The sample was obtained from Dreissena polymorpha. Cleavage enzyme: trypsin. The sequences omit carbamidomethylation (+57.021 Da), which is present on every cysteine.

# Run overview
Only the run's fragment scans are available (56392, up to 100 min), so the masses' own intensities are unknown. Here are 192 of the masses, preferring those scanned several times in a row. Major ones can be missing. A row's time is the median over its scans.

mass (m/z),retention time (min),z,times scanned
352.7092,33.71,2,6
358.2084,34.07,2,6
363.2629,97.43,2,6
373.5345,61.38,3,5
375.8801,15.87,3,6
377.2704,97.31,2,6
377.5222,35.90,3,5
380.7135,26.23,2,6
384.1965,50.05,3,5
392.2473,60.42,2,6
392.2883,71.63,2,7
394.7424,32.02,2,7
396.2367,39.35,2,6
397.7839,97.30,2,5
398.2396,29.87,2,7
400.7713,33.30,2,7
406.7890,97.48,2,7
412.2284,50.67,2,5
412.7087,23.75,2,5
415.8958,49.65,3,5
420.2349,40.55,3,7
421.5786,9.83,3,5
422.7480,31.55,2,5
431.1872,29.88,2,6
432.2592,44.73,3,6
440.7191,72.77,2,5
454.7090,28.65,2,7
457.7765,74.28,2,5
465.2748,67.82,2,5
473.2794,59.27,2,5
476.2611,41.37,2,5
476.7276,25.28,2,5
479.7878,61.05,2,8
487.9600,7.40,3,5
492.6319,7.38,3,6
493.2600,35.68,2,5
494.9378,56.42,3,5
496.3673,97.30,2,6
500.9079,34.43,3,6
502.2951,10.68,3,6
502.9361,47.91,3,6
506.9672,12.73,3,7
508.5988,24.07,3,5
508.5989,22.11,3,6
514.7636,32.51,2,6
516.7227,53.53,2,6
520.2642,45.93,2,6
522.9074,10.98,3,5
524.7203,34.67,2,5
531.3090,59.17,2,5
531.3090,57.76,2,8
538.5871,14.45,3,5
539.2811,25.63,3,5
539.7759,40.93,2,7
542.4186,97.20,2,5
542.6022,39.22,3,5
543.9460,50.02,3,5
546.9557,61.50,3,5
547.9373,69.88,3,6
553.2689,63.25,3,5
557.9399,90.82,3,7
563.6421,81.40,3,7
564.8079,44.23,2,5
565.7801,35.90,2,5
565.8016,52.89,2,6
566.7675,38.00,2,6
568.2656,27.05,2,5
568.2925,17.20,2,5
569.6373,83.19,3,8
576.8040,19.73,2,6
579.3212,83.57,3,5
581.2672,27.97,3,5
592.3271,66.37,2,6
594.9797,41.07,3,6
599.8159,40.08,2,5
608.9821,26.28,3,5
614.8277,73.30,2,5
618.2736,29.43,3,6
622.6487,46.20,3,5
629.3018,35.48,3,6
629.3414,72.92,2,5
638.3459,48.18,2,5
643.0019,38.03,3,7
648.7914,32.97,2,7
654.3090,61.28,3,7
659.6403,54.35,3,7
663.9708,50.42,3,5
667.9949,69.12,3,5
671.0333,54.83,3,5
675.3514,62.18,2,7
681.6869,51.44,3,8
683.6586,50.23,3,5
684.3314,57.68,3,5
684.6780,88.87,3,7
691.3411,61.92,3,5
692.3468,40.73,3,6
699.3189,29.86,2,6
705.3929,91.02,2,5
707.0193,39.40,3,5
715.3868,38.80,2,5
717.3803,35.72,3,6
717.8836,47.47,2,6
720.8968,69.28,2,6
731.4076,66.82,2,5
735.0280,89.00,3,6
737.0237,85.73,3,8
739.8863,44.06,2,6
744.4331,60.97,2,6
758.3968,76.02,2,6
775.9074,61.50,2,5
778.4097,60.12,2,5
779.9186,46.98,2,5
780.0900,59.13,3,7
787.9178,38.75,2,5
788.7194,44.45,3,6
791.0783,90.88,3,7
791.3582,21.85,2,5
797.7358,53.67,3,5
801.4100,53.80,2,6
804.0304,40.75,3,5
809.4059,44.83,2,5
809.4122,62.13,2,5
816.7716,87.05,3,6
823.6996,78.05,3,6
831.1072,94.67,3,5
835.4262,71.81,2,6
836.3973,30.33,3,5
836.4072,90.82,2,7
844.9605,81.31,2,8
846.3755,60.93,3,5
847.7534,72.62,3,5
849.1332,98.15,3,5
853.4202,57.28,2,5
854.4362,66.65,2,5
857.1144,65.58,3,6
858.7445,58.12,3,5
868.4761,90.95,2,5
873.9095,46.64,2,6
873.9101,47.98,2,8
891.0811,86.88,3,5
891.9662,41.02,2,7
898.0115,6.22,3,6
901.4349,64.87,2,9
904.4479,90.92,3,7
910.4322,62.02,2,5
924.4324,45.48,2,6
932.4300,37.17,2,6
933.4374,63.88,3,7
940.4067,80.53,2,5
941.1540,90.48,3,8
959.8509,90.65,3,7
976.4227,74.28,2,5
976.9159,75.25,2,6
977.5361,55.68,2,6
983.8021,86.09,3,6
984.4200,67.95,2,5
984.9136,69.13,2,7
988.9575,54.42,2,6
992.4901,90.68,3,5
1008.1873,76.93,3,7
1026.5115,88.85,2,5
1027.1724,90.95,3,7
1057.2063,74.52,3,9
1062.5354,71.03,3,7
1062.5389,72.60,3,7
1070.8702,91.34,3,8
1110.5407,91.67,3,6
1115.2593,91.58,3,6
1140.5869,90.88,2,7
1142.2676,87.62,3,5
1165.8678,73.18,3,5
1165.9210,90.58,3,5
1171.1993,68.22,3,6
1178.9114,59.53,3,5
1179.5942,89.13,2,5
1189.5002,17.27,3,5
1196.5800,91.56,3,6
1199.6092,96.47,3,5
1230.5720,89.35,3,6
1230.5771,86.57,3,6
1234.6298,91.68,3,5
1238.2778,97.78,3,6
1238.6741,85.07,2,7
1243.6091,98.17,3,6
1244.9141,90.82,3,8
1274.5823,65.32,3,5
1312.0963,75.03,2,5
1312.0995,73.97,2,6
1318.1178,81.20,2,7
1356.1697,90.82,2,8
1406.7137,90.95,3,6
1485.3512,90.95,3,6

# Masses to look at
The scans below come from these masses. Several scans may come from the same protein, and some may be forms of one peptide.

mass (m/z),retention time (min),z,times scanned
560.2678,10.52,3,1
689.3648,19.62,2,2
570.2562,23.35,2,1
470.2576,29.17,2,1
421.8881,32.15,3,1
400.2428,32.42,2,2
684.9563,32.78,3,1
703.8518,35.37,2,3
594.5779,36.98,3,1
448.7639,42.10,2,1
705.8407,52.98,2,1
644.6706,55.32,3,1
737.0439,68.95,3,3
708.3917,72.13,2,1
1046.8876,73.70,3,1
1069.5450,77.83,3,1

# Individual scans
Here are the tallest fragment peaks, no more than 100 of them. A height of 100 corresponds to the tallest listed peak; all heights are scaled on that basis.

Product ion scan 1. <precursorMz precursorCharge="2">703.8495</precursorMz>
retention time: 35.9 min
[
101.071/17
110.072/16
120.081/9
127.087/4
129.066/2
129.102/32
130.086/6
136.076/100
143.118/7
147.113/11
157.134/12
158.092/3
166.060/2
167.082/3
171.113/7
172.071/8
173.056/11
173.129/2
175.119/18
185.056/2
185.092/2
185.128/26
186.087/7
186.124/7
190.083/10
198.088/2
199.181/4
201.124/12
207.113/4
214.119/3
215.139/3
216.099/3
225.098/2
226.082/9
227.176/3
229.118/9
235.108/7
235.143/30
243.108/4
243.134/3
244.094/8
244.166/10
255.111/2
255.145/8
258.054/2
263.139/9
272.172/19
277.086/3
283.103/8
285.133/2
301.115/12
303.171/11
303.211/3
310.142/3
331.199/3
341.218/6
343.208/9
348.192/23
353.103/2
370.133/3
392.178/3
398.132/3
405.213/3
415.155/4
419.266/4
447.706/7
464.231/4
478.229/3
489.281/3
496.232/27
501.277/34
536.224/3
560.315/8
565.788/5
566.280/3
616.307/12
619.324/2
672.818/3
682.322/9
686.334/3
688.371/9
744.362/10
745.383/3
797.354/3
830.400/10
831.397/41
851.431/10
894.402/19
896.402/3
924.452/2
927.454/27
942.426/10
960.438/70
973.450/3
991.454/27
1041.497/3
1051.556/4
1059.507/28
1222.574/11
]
Ions assigned:
  101.07 Q immonium
  136.08 Y immonium
  157.13 a2
  158.09 y1-NH3
  173.06 int(DG)
  175.12 y1
  185.13 b2
  198.09 int(SQ-H2O)
  201.12 int(VE-CO)
  207.11 int(AY-CO)
  216.10 int(SQ)
  229.12 int(VE)
  235.11 int(AY)
  235.14 int(YV-CO)
  244.09 int(QD)
  255.15 y2-NH3
  263.14 int(YV)
  272.17 y2
  301.12 int(QDG)
  343.21 y3
  348.19 b3
  501.28 y5
  616.31 y6
  744.36 y7
  831.40 y8
  942.43 y9-H2O
  960.44 y9
  1041.50 y10-H2O
  1059.51 y10
  1222.57 y11
Sequences that fit:
* LAYVESQDGTAPR, confident
Source protein: Uncharacterized protein (DPMN_163179, A0A9D4ERL0)

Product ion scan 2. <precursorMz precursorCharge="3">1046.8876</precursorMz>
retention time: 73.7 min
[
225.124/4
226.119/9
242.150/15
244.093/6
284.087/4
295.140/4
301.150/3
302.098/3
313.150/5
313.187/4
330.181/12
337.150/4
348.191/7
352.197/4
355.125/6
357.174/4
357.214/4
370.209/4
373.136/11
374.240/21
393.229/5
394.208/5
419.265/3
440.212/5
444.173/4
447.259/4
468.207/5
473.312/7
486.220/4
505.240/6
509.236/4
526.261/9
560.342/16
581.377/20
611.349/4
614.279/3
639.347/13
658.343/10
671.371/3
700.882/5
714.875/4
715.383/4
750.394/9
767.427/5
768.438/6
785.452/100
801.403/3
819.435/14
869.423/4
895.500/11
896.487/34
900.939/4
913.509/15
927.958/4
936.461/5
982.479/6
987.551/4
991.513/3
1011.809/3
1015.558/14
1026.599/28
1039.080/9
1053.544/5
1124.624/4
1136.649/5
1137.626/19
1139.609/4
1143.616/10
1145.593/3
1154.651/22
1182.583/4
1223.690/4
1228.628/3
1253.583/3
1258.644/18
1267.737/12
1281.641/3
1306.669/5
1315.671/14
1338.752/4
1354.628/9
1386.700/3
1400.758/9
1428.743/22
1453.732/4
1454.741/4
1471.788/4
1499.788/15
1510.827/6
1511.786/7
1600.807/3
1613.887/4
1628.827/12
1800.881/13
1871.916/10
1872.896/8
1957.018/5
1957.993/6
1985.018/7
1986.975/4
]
Ions assigned:
  226.12 int(QP)
  242.15 int(IQ)
  244.09 int(QD)
  284.09 int(EGD-H2O)
  295.14 int(PQS-H2O)
  301.15 int(SVN)
  302.10 int(EGD)
  313.15 int(PQS)
  313.19 int(AIQ)
  330.18 b3-H2O
  348.19 b3
  357.17 int(DGLA)
  357.21 y3-NH3
  370.21 int(QIQ)
  373.14 int(AEGD)
  374.24 y3
  393.23 y7++
  419.27 a4
  440.21 int(PVQD)
  447.26 b4
  473.31 y4
  526.26 int(PQSVN)
  560.34 y5
  639.35 int(PQSVNI)
  658.34 b12++
  671.37 y6-NH3
  714.88 b13++
  715.38 b13++ iso1
  750.39 b14++
  785.45 y7
  819.44 b7
  895.50 y8-H2O
  896.49 y8-NH3
  900.94 b17++
  913.51 y8
  927.96 b18-NH3++
  936.46 b18++
  1015.56 b9
  1026.60 y9
  1053.54 y20-H2O++
  1136.65 y10-H2O
  1137.63 y10-NH3
  1143.62 b10
  1154.65 y10
  1258.64 b11
  1267.74 y11
  1281.64 b24-NH3++
  1315.67 b12
  1400.76 a13
  1428.74 b13
  1471.79 a14
  1499.79 b14
  1510.83 y14
  1628.83 b15
  1800.88 b17
  1871.92 b18
  1985.02 b19
Sequences that fit:
* LSFVTDRPVQDGLAEGDAIQIQPQSVNIK, confident
Source protein: PSI domain-containing protein (DPMN_036767, A0A9D4MA14)

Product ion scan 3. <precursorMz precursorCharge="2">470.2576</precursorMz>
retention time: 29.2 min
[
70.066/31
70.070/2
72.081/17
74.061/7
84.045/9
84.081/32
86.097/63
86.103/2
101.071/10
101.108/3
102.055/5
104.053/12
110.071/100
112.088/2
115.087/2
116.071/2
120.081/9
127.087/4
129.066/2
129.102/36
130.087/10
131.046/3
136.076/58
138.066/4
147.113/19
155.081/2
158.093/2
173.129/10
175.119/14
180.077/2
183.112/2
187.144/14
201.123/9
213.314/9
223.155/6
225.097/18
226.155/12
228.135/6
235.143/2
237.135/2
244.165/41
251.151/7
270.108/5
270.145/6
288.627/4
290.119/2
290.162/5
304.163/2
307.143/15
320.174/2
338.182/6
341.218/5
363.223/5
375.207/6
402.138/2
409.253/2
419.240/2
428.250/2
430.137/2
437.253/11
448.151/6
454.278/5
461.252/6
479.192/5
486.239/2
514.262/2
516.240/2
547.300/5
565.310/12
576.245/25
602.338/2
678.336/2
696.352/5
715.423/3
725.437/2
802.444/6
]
Ions assigned:
  70.07 P immonium
  72.08 V immonium
  84.05 Q-NH3 immonium
  84.08 K-NH3 immonium
  86.10 L/I immonium
  101.07 Q immonium
  101.11 K immonium
  104.05 M immonium
  110.07 H immonium
  129.10 y1-H2O
  130.09 y1-NH3
  147.11 y1
  173.13 int(SL-CO)
  183.11 int(SL-H2O)
  201.12 int(SL)
  225.10 b2
  226.16 y2-H2O
  228.14 int(VQ)
  244.17 y2
  320.17 b3-H2O
  338.18 b3
  341.22 int(LVQ)
  375.21 y3
  409.25 a4
  419.24 b4-H2O
  428.25 int(SLVQ)
  437.25 b4
  461.25 parent-H2O++
  486.24 y4-NH3
  547.30 b5-H2O
  565.31 b5
  602.34 y5
  678.34 b6-H2O
  696.35 b6
  715.42 y6
  802.44 y7
Sequences that fit:
* HSLVQMPK, confident
Source protein: RRM domain-containing protein (DPMN_081978, A0A9D4BIB9)

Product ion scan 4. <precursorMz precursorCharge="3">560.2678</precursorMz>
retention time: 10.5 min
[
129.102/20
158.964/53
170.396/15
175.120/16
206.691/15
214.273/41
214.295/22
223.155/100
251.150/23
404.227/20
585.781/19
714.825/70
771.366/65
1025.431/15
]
Ions assigned:
  175.12 y1
  223.16 a2
  251.15 b2
  404.23 y3
  585.78 y10++
  714.83 y12++
  771.37 y13++
Sequences that fit:
* HIEESHVDRGDTQR, probable
Source protein: Rho guanine nucleotide exchange factor 7 (DPMN_139161, A0A9D4G811)

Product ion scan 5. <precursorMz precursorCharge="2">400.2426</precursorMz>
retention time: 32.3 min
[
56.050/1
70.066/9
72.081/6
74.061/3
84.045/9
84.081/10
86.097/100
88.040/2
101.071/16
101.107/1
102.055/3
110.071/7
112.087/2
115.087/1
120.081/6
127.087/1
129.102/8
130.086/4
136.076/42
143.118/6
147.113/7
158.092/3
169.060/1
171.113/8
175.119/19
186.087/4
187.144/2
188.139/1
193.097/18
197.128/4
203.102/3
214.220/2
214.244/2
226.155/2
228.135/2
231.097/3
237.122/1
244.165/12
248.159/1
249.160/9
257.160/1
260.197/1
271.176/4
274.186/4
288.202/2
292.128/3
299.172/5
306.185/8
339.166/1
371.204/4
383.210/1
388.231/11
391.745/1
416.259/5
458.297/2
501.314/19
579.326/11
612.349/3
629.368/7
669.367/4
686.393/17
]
Ions assigned:
  72.08 V immonium
  84.05 Q-NH3 immonium
  86.10 L/I immonium
  101.07 Q immonium
  112.09 R-NH3 immonium
  143.12 a2
  158.09 y1-NH3
  171.11 b2
  175.12 y1
  186.09 int(GQ)
  228.14 int(LN)
  257.16 y2-NH3
  271.18 a3
  274.19 y2
  299.17 b3
  371.20 y3-NH3
  388.23 y3
  501.31 y4
  612.35 y5-NH3
  629.37 y5
  669.37 y6-NH3
  686.39 y6
Sequences that fit:
* LGQLNVR, confident
Source protein: RRM domain-containing protein (DPMN_081978, A0A9D4BIB9)

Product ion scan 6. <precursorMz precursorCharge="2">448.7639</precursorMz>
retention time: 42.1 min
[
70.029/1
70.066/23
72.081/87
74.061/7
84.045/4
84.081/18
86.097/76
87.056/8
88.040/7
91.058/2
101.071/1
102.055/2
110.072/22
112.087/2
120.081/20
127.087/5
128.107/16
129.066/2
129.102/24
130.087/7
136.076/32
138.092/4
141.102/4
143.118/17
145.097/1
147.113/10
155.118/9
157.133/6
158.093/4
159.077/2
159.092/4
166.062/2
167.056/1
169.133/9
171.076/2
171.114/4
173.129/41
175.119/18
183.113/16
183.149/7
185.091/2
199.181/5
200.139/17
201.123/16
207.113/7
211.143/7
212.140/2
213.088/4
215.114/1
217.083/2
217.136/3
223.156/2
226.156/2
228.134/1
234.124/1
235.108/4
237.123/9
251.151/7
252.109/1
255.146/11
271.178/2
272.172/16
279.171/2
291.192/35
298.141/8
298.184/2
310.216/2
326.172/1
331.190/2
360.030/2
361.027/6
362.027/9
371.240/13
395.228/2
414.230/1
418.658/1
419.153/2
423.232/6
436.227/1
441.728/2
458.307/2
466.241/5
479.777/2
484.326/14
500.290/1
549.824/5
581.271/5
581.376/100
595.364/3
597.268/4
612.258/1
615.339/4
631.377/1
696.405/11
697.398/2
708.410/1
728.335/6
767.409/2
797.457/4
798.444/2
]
Ions assigned:
  70.07 P immonium
  72.08 V immonium
  74.06 T immonium
  86.10 L/I immonium
  88.04 D immonium
  112.09 R-NH3 immonium
  158.09 y1-NH3
  173.13 a2
  175.12 y1
  183.11 b2-H2O
  183.15 int(PL-CO)
  185.09 int(DP-CO)
  201.12 b2
  211.14 int(PL)
  213.09 int(DP)
  217.08 int(TD)
  255.15 y2-NH3
  272.17 y2
  291.19 y5++
  298.14 b3-H2O
  326.17 int(DPL)
  371.24 y3
  484.33 y4
  581.38 y5
  696.41 y6
  797.46 y7
Sequences that fit:
* VTDPLVPR, confident
Source protein: Oxysterol-binding protein (DPMN_100244, A0A9D4LFJ3)

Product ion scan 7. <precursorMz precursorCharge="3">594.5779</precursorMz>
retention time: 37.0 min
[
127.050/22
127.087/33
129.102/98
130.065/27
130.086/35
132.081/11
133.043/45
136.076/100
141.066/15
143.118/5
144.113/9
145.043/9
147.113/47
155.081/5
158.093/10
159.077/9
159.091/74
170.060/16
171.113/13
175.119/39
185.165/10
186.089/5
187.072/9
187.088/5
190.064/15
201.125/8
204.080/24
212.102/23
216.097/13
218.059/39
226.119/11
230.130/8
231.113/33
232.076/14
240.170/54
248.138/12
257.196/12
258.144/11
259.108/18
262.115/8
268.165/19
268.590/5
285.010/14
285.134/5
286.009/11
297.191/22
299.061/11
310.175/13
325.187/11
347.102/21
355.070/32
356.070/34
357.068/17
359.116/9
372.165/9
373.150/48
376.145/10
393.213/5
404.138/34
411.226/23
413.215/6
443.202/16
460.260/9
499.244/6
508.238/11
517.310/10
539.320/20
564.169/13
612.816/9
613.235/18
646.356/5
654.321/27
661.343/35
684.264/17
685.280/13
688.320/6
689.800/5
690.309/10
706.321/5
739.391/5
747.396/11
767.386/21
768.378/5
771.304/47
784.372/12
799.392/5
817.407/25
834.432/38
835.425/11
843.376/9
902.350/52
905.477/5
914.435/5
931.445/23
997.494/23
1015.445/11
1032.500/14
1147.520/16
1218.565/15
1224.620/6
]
Ions assigned:
  129.10 y1-H2O
  130.09 y1-NH3
  133.04 a1
  136.08 Y immonium
  147.11 y1
  159.09 W immonium
  190.06 a2
  218.06 b2
  310.18 y2
  347.10 int(CAD)
  376.15 a3
  393.21 y3-H2O
  404.14 b3
  411.23 y3
  508.24 y8-NH3++
  539.32 y4
  564.17 b4
  689.80 y11++
  799.39 y6-H2O
  817.41 y6
  931.45 y7
  1032.50 y8
  1147.52 y9
  1218.57 y10
Sequences that fit:
* CGWCADTNYDKTYK, confident
Source protein: PSI domain-containing protein (DPMN_036767, A0A9D4MA14)

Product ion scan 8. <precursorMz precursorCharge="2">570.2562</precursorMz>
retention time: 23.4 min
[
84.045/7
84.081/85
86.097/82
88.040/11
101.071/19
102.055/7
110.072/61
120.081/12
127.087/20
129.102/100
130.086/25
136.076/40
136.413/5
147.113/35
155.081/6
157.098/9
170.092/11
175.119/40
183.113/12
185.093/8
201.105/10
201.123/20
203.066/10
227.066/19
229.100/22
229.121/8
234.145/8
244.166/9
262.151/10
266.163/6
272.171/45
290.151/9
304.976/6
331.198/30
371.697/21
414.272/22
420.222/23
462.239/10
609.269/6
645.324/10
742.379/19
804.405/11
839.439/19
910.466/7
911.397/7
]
Ions assigned:
  84.08 K-NH3 immonium
  86.10 L/I immonium
  88.04 D immonium
  129.10 y1-H2O
  130.09 y1-NH3
  147.11 y1
  201.12 a2
  229.12 b2
  234.15 y2
  331.20 y3
  462.24 y4
  609.27 y5
  911.40 y8
Sequences that fit:
* LDSTNM[Oxidation]MPSK, probable
Source protein: RRM domain-containing protein (DPMN_081978, A0A9D4BIB9)

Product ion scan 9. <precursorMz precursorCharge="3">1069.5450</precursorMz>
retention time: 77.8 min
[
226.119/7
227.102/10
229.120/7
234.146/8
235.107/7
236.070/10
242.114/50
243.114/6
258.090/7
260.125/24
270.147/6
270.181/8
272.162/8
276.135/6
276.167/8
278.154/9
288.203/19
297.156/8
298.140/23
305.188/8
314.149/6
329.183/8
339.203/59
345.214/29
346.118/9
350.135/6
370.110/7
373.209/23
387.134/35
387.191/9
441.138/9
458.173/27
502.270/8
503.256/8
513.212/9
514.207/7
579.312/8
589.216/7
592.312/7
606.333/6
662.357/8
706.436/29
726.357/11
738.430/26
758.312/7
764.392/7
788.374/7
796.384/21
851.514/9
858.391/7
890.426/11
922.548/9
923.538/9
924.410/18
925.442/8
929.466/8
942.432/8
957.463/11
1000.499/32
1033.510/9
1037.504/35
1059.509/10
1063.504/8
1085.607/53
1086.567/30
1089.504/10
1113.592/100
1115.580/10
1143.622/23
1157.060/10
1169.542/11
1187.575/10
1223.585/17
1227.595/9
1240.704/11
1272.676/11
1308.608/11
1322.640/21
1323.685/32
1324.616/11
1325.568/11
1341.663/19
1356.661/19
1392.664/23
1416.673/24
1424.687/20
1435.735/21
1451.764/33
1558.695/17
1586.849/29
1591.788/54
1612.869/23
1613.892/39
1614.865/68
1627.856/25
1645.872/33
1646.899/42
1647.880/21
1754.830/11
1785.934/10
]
Ions assigned:
  234.15 y2
  339.20 int(QIP)
  662.36 b12++
  764.39 y7
  796.38 y15++
  924.41 y8
  1000.50 b9
  1037.50 y9
  1113.59 b10
  1322.64 y12
  1451.76 b13
  1586.85 a14
  1591.79 y15
  1614.87 b14
  1754.83 y16
Sequences that fit:
* IALDTSRDQIPLQYPATGEVLCSMQLASK selected as M+1, probable
Source protein: Aldehyde dehydrogenase domain-containing protein (DPMN_107742, A0A9D4QK56)

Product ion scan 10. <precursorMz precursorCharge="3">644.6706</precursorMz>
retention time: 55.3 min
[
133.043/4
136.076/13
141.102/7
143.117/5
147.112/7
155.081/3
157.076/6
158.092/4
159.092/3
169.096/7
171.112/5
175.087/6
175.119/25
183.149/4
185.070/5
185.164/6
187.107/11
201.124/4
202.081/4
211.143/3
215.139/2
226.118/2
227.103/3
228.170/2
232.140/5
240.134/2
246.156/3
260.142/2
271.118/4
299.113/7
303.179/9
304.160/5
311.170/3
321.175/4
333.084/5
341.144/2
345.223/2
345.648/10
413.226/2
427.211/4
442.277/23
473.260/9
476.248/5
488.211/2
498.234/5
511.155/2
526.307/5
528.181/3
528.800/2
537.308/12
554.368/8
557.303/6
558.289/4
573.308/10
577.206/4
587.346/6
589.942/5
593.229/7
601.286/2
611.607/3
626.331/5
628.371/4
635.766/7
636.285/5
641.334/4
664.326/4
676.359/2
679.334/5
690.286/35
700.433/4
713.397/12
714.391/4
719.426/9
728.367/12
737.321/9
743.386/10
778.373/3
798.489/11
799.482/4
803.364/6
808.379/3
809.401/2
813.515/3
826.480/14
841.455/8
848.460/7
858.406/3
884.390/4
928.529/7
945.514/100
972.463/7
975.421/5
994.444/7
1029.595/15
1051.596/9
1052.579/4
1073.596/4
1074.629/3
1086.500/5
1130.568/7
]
Ions assigned:
  136.08 Y immonium
  158.09 y1-NH3
  175.12 y1
  202.08 b3
  321.18 y5++
  413.23 y3
  526.31 y4
  641.33 y5
  728.37 y6
  841.46 y7
  1051.60 y9
Sequences that fit:
* SGGLGAM[Oxidation]KYPLLSDITHR, probable
Source protein: Thioredoxin peroxidase (DPMN_052952, A0A9D4CM38)
Looks chimeric with: KLIQAPFCGDIPCEER (3+, m/z 644.98): y2 304.16, b5 554.37, y5 690.29, b7 798.49, y8 975.42, b10 1130.57

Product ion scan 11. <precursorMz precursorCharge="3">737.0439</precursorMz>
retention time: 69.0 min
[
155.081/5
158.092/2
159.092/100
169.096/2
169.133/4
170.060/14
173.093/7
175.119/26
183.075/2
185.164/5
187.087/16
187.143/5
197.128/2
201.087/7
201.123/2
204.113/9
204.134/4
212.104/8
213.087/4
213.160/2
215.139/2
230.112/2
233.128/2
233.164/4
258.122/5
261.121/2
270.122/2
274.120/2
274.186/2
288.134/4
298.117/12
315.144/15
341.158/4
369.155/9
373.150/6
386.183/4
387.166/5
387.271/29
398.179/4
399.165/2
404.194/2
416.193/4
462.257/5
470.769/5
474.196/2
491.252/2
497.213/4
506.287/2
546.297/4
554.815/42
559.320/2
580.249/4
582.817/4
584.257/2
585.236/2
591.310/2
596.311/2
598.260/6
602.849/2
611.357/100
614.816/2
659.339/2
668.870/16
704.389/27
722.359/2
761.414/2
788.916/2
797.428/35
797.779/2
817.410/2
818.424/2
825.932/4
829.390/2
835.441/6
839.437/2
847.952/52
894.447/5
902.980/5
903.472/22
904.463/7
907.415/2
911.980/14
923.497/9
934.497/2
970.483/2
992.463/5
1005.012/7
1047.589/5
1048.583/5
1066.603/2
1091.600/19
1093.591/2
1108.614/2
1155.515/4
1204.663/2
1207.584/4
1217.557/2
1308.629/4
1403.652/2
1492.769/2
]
Ions assigned: no assignments
Sequences that fit: none found

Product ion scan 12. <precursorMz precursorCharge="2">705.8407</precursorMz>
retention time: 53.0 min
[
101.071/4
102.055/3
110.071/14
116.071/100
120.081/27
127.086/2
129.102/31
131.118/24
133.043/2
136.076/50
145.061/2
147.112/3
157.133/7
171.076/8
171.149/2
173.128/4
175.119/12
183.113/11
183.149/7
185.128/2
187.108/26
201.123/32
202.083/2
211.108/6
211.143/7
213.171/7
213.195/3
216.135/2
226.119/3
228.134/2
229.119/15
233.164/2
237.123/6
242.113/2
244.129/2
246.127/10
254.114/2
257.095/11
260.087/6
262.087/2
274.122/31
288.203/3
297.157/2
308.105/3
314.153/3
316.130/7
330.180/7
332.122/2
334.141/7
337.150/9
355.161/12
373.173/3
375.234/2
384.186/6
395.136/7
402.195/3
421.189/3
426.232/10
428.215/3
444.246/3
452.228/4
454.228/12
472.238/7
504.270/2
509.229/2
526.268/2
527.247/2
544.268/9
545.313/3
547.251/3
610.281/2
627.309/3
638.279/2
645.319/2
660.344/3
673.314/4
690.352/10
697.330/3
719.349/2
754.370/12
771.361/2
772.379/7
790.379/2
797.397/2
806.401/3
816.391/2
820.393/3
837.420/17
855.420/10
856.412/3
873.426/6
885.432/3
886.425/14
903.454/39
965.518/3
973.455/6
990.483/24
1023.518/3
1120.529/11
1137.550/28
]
Ions assigned:
  102.06 a1
  116.07 y1
  136.08 Y immonium
  187.11 y2
  201.12 a2
  211.11 b2-H2O
  226.12 int(VSG-H2O)
  229.12 b2
  244.13 int(VSG)
  355.16 b4-H2O
  373.17 b4
  402.20 int(SNVT)
  444.25 a5
  454.23 b5-H2O
  472.24 b5
  645.32 a7
  673.31 b7
  697.33 parent-NH3++
  754.37 b8-H2O
  772.38 b8
  855.42 b9-H2O
  856.41 b9-NH3
  873.43 b9
Sequences that fit:
* EVSGVSNVTYSTAP, probable
Source protein: Uncharacterized protein (DPMN_088611, A0A9D4KWI6)

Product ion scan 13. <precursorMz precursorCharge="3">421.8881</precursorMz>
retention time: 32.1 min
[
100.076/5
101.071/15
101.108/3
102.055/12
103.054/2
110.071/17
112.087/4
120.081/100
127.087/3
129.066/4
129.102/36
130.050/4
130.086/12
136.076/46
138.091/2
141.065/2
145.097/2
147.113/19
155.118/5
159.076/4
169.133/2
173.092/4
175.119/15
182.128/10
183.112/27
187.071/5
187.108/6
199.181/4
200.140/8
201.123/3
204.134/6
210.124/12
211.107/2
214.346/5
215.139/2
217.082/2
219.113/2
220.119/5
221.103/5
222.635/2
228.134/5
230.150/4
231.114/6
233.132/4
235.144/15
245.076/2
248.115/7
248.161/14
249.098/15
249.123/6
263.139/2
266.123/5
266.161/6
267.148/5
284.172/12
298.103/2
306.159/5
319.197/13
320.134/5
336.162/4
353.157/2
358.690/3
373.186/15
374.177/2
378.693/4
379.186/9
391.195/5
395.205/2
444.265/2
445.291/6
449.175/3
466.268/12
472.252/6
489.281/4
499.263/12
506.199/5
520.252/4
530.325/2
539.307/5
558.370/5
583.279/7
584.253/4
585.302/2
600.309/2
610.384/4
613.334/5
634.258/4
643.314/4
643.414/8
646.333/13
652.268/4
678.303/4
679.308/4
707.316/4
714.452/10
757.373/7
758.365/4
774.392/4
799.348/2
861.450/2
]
Ions assigned:
  101.07 a1
  101.11 K immonium
  110.07 H immonium
  120.08 F immonium
  129.10 y1-H2O
  130.09 y1-NH3
  136.08 Y immonium
  147.11 y1
  200.14 a2
  210.12 b2-H2O
  211.11 b2-NH3
  228.13 b2
  235.14 int(VY-CO)
  263.14 int(VY)
  266.16 y2-H2O
  267.15 y2-NH3
  284.17 y2
  353.16 int(SQH)
  373.19 b3-H2O
  378.69 y6-H2O++
  379.19 y6-NH3++
  391.20 b3
  395.21 y3-NH3
  472.25 b4-H2O
  499.26 y4
  600.31 b5-H2O
  646.33 y5
  774.39 y6
Sequences that fit:
* QVYVQFSQHK, confident
Source protein: RRM domain-containing protein (DPMN_081978, A0A9D4BIB9)
Looks chimeric with: QHAEGEFFATK (3+, m/z 422.20): y2 248.16, b2 266.12, y3 319.20, y4 466.27, y5 613.33, b6 652.27

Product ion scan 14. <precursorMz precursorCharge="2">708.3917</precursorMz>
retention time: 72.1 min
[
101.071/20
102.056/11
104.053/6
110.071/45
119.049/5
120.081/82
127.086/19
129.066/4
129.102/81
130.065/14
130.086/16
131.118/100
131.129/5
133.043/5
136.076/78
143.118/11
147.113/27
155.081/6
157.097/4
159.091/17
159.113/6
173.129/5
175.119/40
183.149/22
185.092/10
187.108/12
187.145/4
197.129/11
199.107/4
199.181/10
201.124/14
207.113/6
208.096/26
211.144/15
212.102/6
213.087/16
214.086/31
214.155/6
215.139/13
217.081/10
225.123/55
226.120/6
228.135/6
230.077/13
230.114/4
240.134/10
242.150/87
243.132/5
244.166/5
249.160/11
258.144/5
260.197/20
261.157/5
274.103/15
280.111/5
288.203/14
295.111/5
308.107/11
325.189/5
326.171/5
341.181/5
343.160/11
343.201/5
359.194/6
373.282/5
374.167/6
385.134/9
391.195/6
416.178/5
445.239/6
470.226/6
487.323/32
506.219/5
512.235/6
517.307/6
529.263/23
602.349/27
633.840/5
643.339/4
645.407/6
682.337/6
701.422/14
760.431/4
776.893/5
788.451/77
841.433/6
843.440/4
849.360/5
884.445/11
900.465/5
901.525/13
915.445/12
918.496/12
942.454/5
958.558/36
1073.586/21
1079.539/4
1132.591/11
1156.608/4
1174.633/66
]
Ions assigned:
  101.07 Q immonium
  129.10 y1-H2O
  130.09 y1-NH3
  147.11 y1
  214.16 a2
  225.12 b2-NH3
  240.13 int(GIS-H2O)
  242.15 b2
  258.14 int(GIS)
  260.20 y2
  274.10 int(TDG)
  325.19 b3-H2O
  326.17 b3-NH3
  343.16 int(DNL)
  343.20 b3
  373.28 y3
  416.18 int(SVDN)
  487.32 y4
  602.35 y5
  643.34 y12-NH3++
  701.42 y6
  788.45 y7
  958.56 y9
  1073.59 y10
  1174.63 y11
Sequences that fit:
* LQTDGISVDNLLK, confident
Source protein: BTB domain-containing protein (DPMN_001669, A0A9D4MK78)

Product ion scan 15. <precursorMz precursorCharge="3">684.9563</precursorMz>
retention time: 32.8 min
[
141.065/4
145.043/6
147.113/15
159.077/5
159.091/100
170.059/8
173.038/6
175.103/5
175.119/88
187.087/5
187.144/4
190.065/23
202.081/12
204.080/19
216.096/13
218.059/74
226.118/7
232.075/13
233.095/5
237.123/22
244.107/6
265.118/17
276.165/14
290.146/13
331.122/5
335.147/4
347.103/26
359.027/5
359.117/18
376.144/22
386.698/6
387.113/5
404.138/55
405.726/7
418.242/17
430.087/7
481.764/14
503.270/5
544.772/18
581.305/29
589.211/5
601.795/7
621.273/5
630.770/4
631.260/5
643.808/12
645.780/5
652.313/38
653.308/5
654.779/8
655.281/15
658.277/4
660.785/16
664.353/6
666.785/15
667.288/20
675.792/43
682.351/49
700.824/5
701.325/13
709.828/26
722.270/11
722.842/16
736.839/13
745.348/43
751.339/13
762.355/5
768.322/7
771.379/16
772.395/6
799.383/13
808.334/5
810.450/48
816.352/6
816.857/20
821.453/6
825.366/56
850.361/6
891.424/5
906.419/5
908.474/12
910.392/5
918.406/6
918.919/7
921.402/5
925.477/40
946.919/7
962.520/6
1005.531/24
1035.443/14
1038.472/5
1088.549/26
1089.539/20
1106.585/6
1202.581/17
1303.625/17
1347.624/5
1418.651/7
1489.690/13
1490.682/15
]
Compared with scan 7, this peptide measures about 271.14 Da heavier. Shared peaks include scan 7's b2 and b3. Moved by the same mass: scan 7's y1 to 418.24 (y3 here), y2 to 581.31 (y4 here), y3 to 682.35 (y5 here), y4 to 810.45 (y6 here), y6 to 1088.55 (y8 here).
Ions assigned:
  159.09 W immonium
  175.12 y1
  190.07 a2
  204.08 int(CA-CO)
  216.10 int(TN)
  218.06 b2
  232.08 int(CA)
  237.12 int(TY-CO)
  244.11 int(GW)
  265.12 int(TY)
  290.15 y2
  331.12 int(DTN)
  347.10 int(CAD)
  376.14 a3
  404.14 b3
  405.73 y6++
  418.24 y3
  544.77 y8++
  581.31 y4
  601.80 y9++
  643.81 y10-NH3++
  652.31 y10++
  682.35 y5
  700.82 y11-H2O++
  701.33 y11-NH3++
  709.83 y11++
  736.84 y12-NH3++
  745.35 y12++
  810.45 y6
  816.35 y13-H2O++
  816.86 y13-NH3++
  825.37 y13++
  918.41 y14++
  925.48 y7
  946.92 y15++
  1088.55 y8
  1202.58 y9
  1303.63 y10
  1418.65 y11
  1489.69 y12
  1490.68 y12 iso1
Sequences that fit:
* CGWCADTNYDKTYKDR, confident
Source protein: PSI domain-containing protein (DPMN_036767, A0A9D4MA14)

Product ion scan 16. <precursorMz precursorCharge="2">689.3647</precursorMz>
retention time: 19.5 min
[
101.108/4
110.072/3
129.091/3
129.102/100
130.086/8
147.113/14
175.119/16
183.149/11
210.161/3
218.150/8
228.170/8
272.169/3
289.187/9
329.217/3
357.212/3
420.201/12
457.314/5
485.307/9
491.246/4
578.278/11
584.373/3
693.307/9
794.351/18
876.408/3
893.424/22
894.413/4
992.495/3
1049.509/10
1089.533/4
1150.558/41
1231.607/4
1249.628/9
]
Ions assigned:
  101.11 a1
  129.10 y1-H2O
  130.09 y1-NH3
  147.11 y1
  210.16 b2-H2O
  218.15 y2
  228.17 b2
  289.19 y3
  329.22 b3
  357.21 int(VTGV)
  457.31 a5
  485.31 b5
  491.25 y5
  578.28 y6
  584.37 b6
  693.31 y7
  794.35 y8
  893.42 y9
  992.50 y10
  1049.51 y11
  1089.53 b11
  1150.56 y12
  1231.61 b13
  1249.63 y13
Sequences that fit:
* KVTGVVTDSSDAAK, confident
Source protein: Oxysterol-binding protein (DPMN_100244, A0A9D4LFJ3)

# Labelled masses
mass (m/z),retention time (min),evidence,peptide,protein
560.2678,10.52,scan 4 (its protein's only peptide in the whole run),HIEESHVDRGDTQR,Rho guanine nucleotide exchange factor 7 (A0A9D4G811) (rests on one peptide)
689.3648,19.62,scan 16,KVTGVVTDSSDAAK,Oxysterol-binding protein (A0A9D4LFJ3)
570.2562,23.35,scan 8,LDSTNM[Oxidation]MPSK,RRM domain-containing protein (A0A9D4BIB9)
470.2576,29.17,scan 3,HSLVQMPK,RRM domain-containing protein (A0A9D4BIB9)
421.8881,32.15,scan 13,QVYVQFSQHK,RRM domain-containing protein (A0A9D4BIB9)
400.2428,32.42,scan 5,LGQLNVR,RRM domain-containing protein (A0A9D4BIB9)
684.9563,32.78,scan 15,CGWCADTNYDKTYKDR,PSI domain-containing protein (A0A9D4MA14)
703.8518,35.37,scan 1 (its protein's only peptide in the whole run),LAYVESQDGTAPR,Uncharacterized protein (A0A9D4ERL0) (rests on one peptide)
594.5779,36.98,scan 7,CGWCADTNYDKTYK,PSI domain-containing protein (A0A9D4MA14)
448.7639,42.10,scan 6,VTDPLVPR,Oxysterol-binding protein (A0A9D4LFJ3)
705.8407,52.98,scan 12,EVSGVSNVTYSTAP,Uncharacterized protein (A0A9D4KWI6)
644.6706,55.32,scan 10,SGGLGAM[Oxidation]KYPLLSDITHR,Thioredoxin peroxidase (A0A9D4CM38)
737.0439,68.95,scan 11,no label,-
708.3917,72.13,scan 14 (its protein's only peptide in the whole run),LQTDGISVDNLLK,BTB domain-containing protein (A0A9D4MK78) (rests on one peptide)
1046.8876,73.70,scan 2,LSFVTDRPVQDGLAEGDAIQIQPQSVNIK,PSI domain-containing protein (A0A9D4MA14)
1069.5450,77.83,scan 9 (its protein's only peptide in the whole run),IALDTSRDQIPLQYPATGEVLCSMQLASK selected as M+1,Aldehyde dehydrogenase domain-containing protein (A0A9D4QK56) (rests on one peptide)

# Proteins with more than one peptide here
- Scans 2, 7 and 15: 3 peptides of PSI domain-containing protein (DPMN_036767, A0A9D4MA14). These scans cover residues 101-116 and 140-168 of its 171 residues.
- Scans 3, 5, 8 and 13: 4 peptides of RRM domain-containing protein (DPMN_081978, A0A9D4BIB9). These scans cover residues 110-119, 185-194, 310-316 and 528-535 of its 647 residues.
- Scans 6 and 16: 2 peptides of Oxysterol-binding protein (DPMN_100244, A0A9D4LFJ3). These scans cover residues 349-356 and 579-592 of its 785 residues.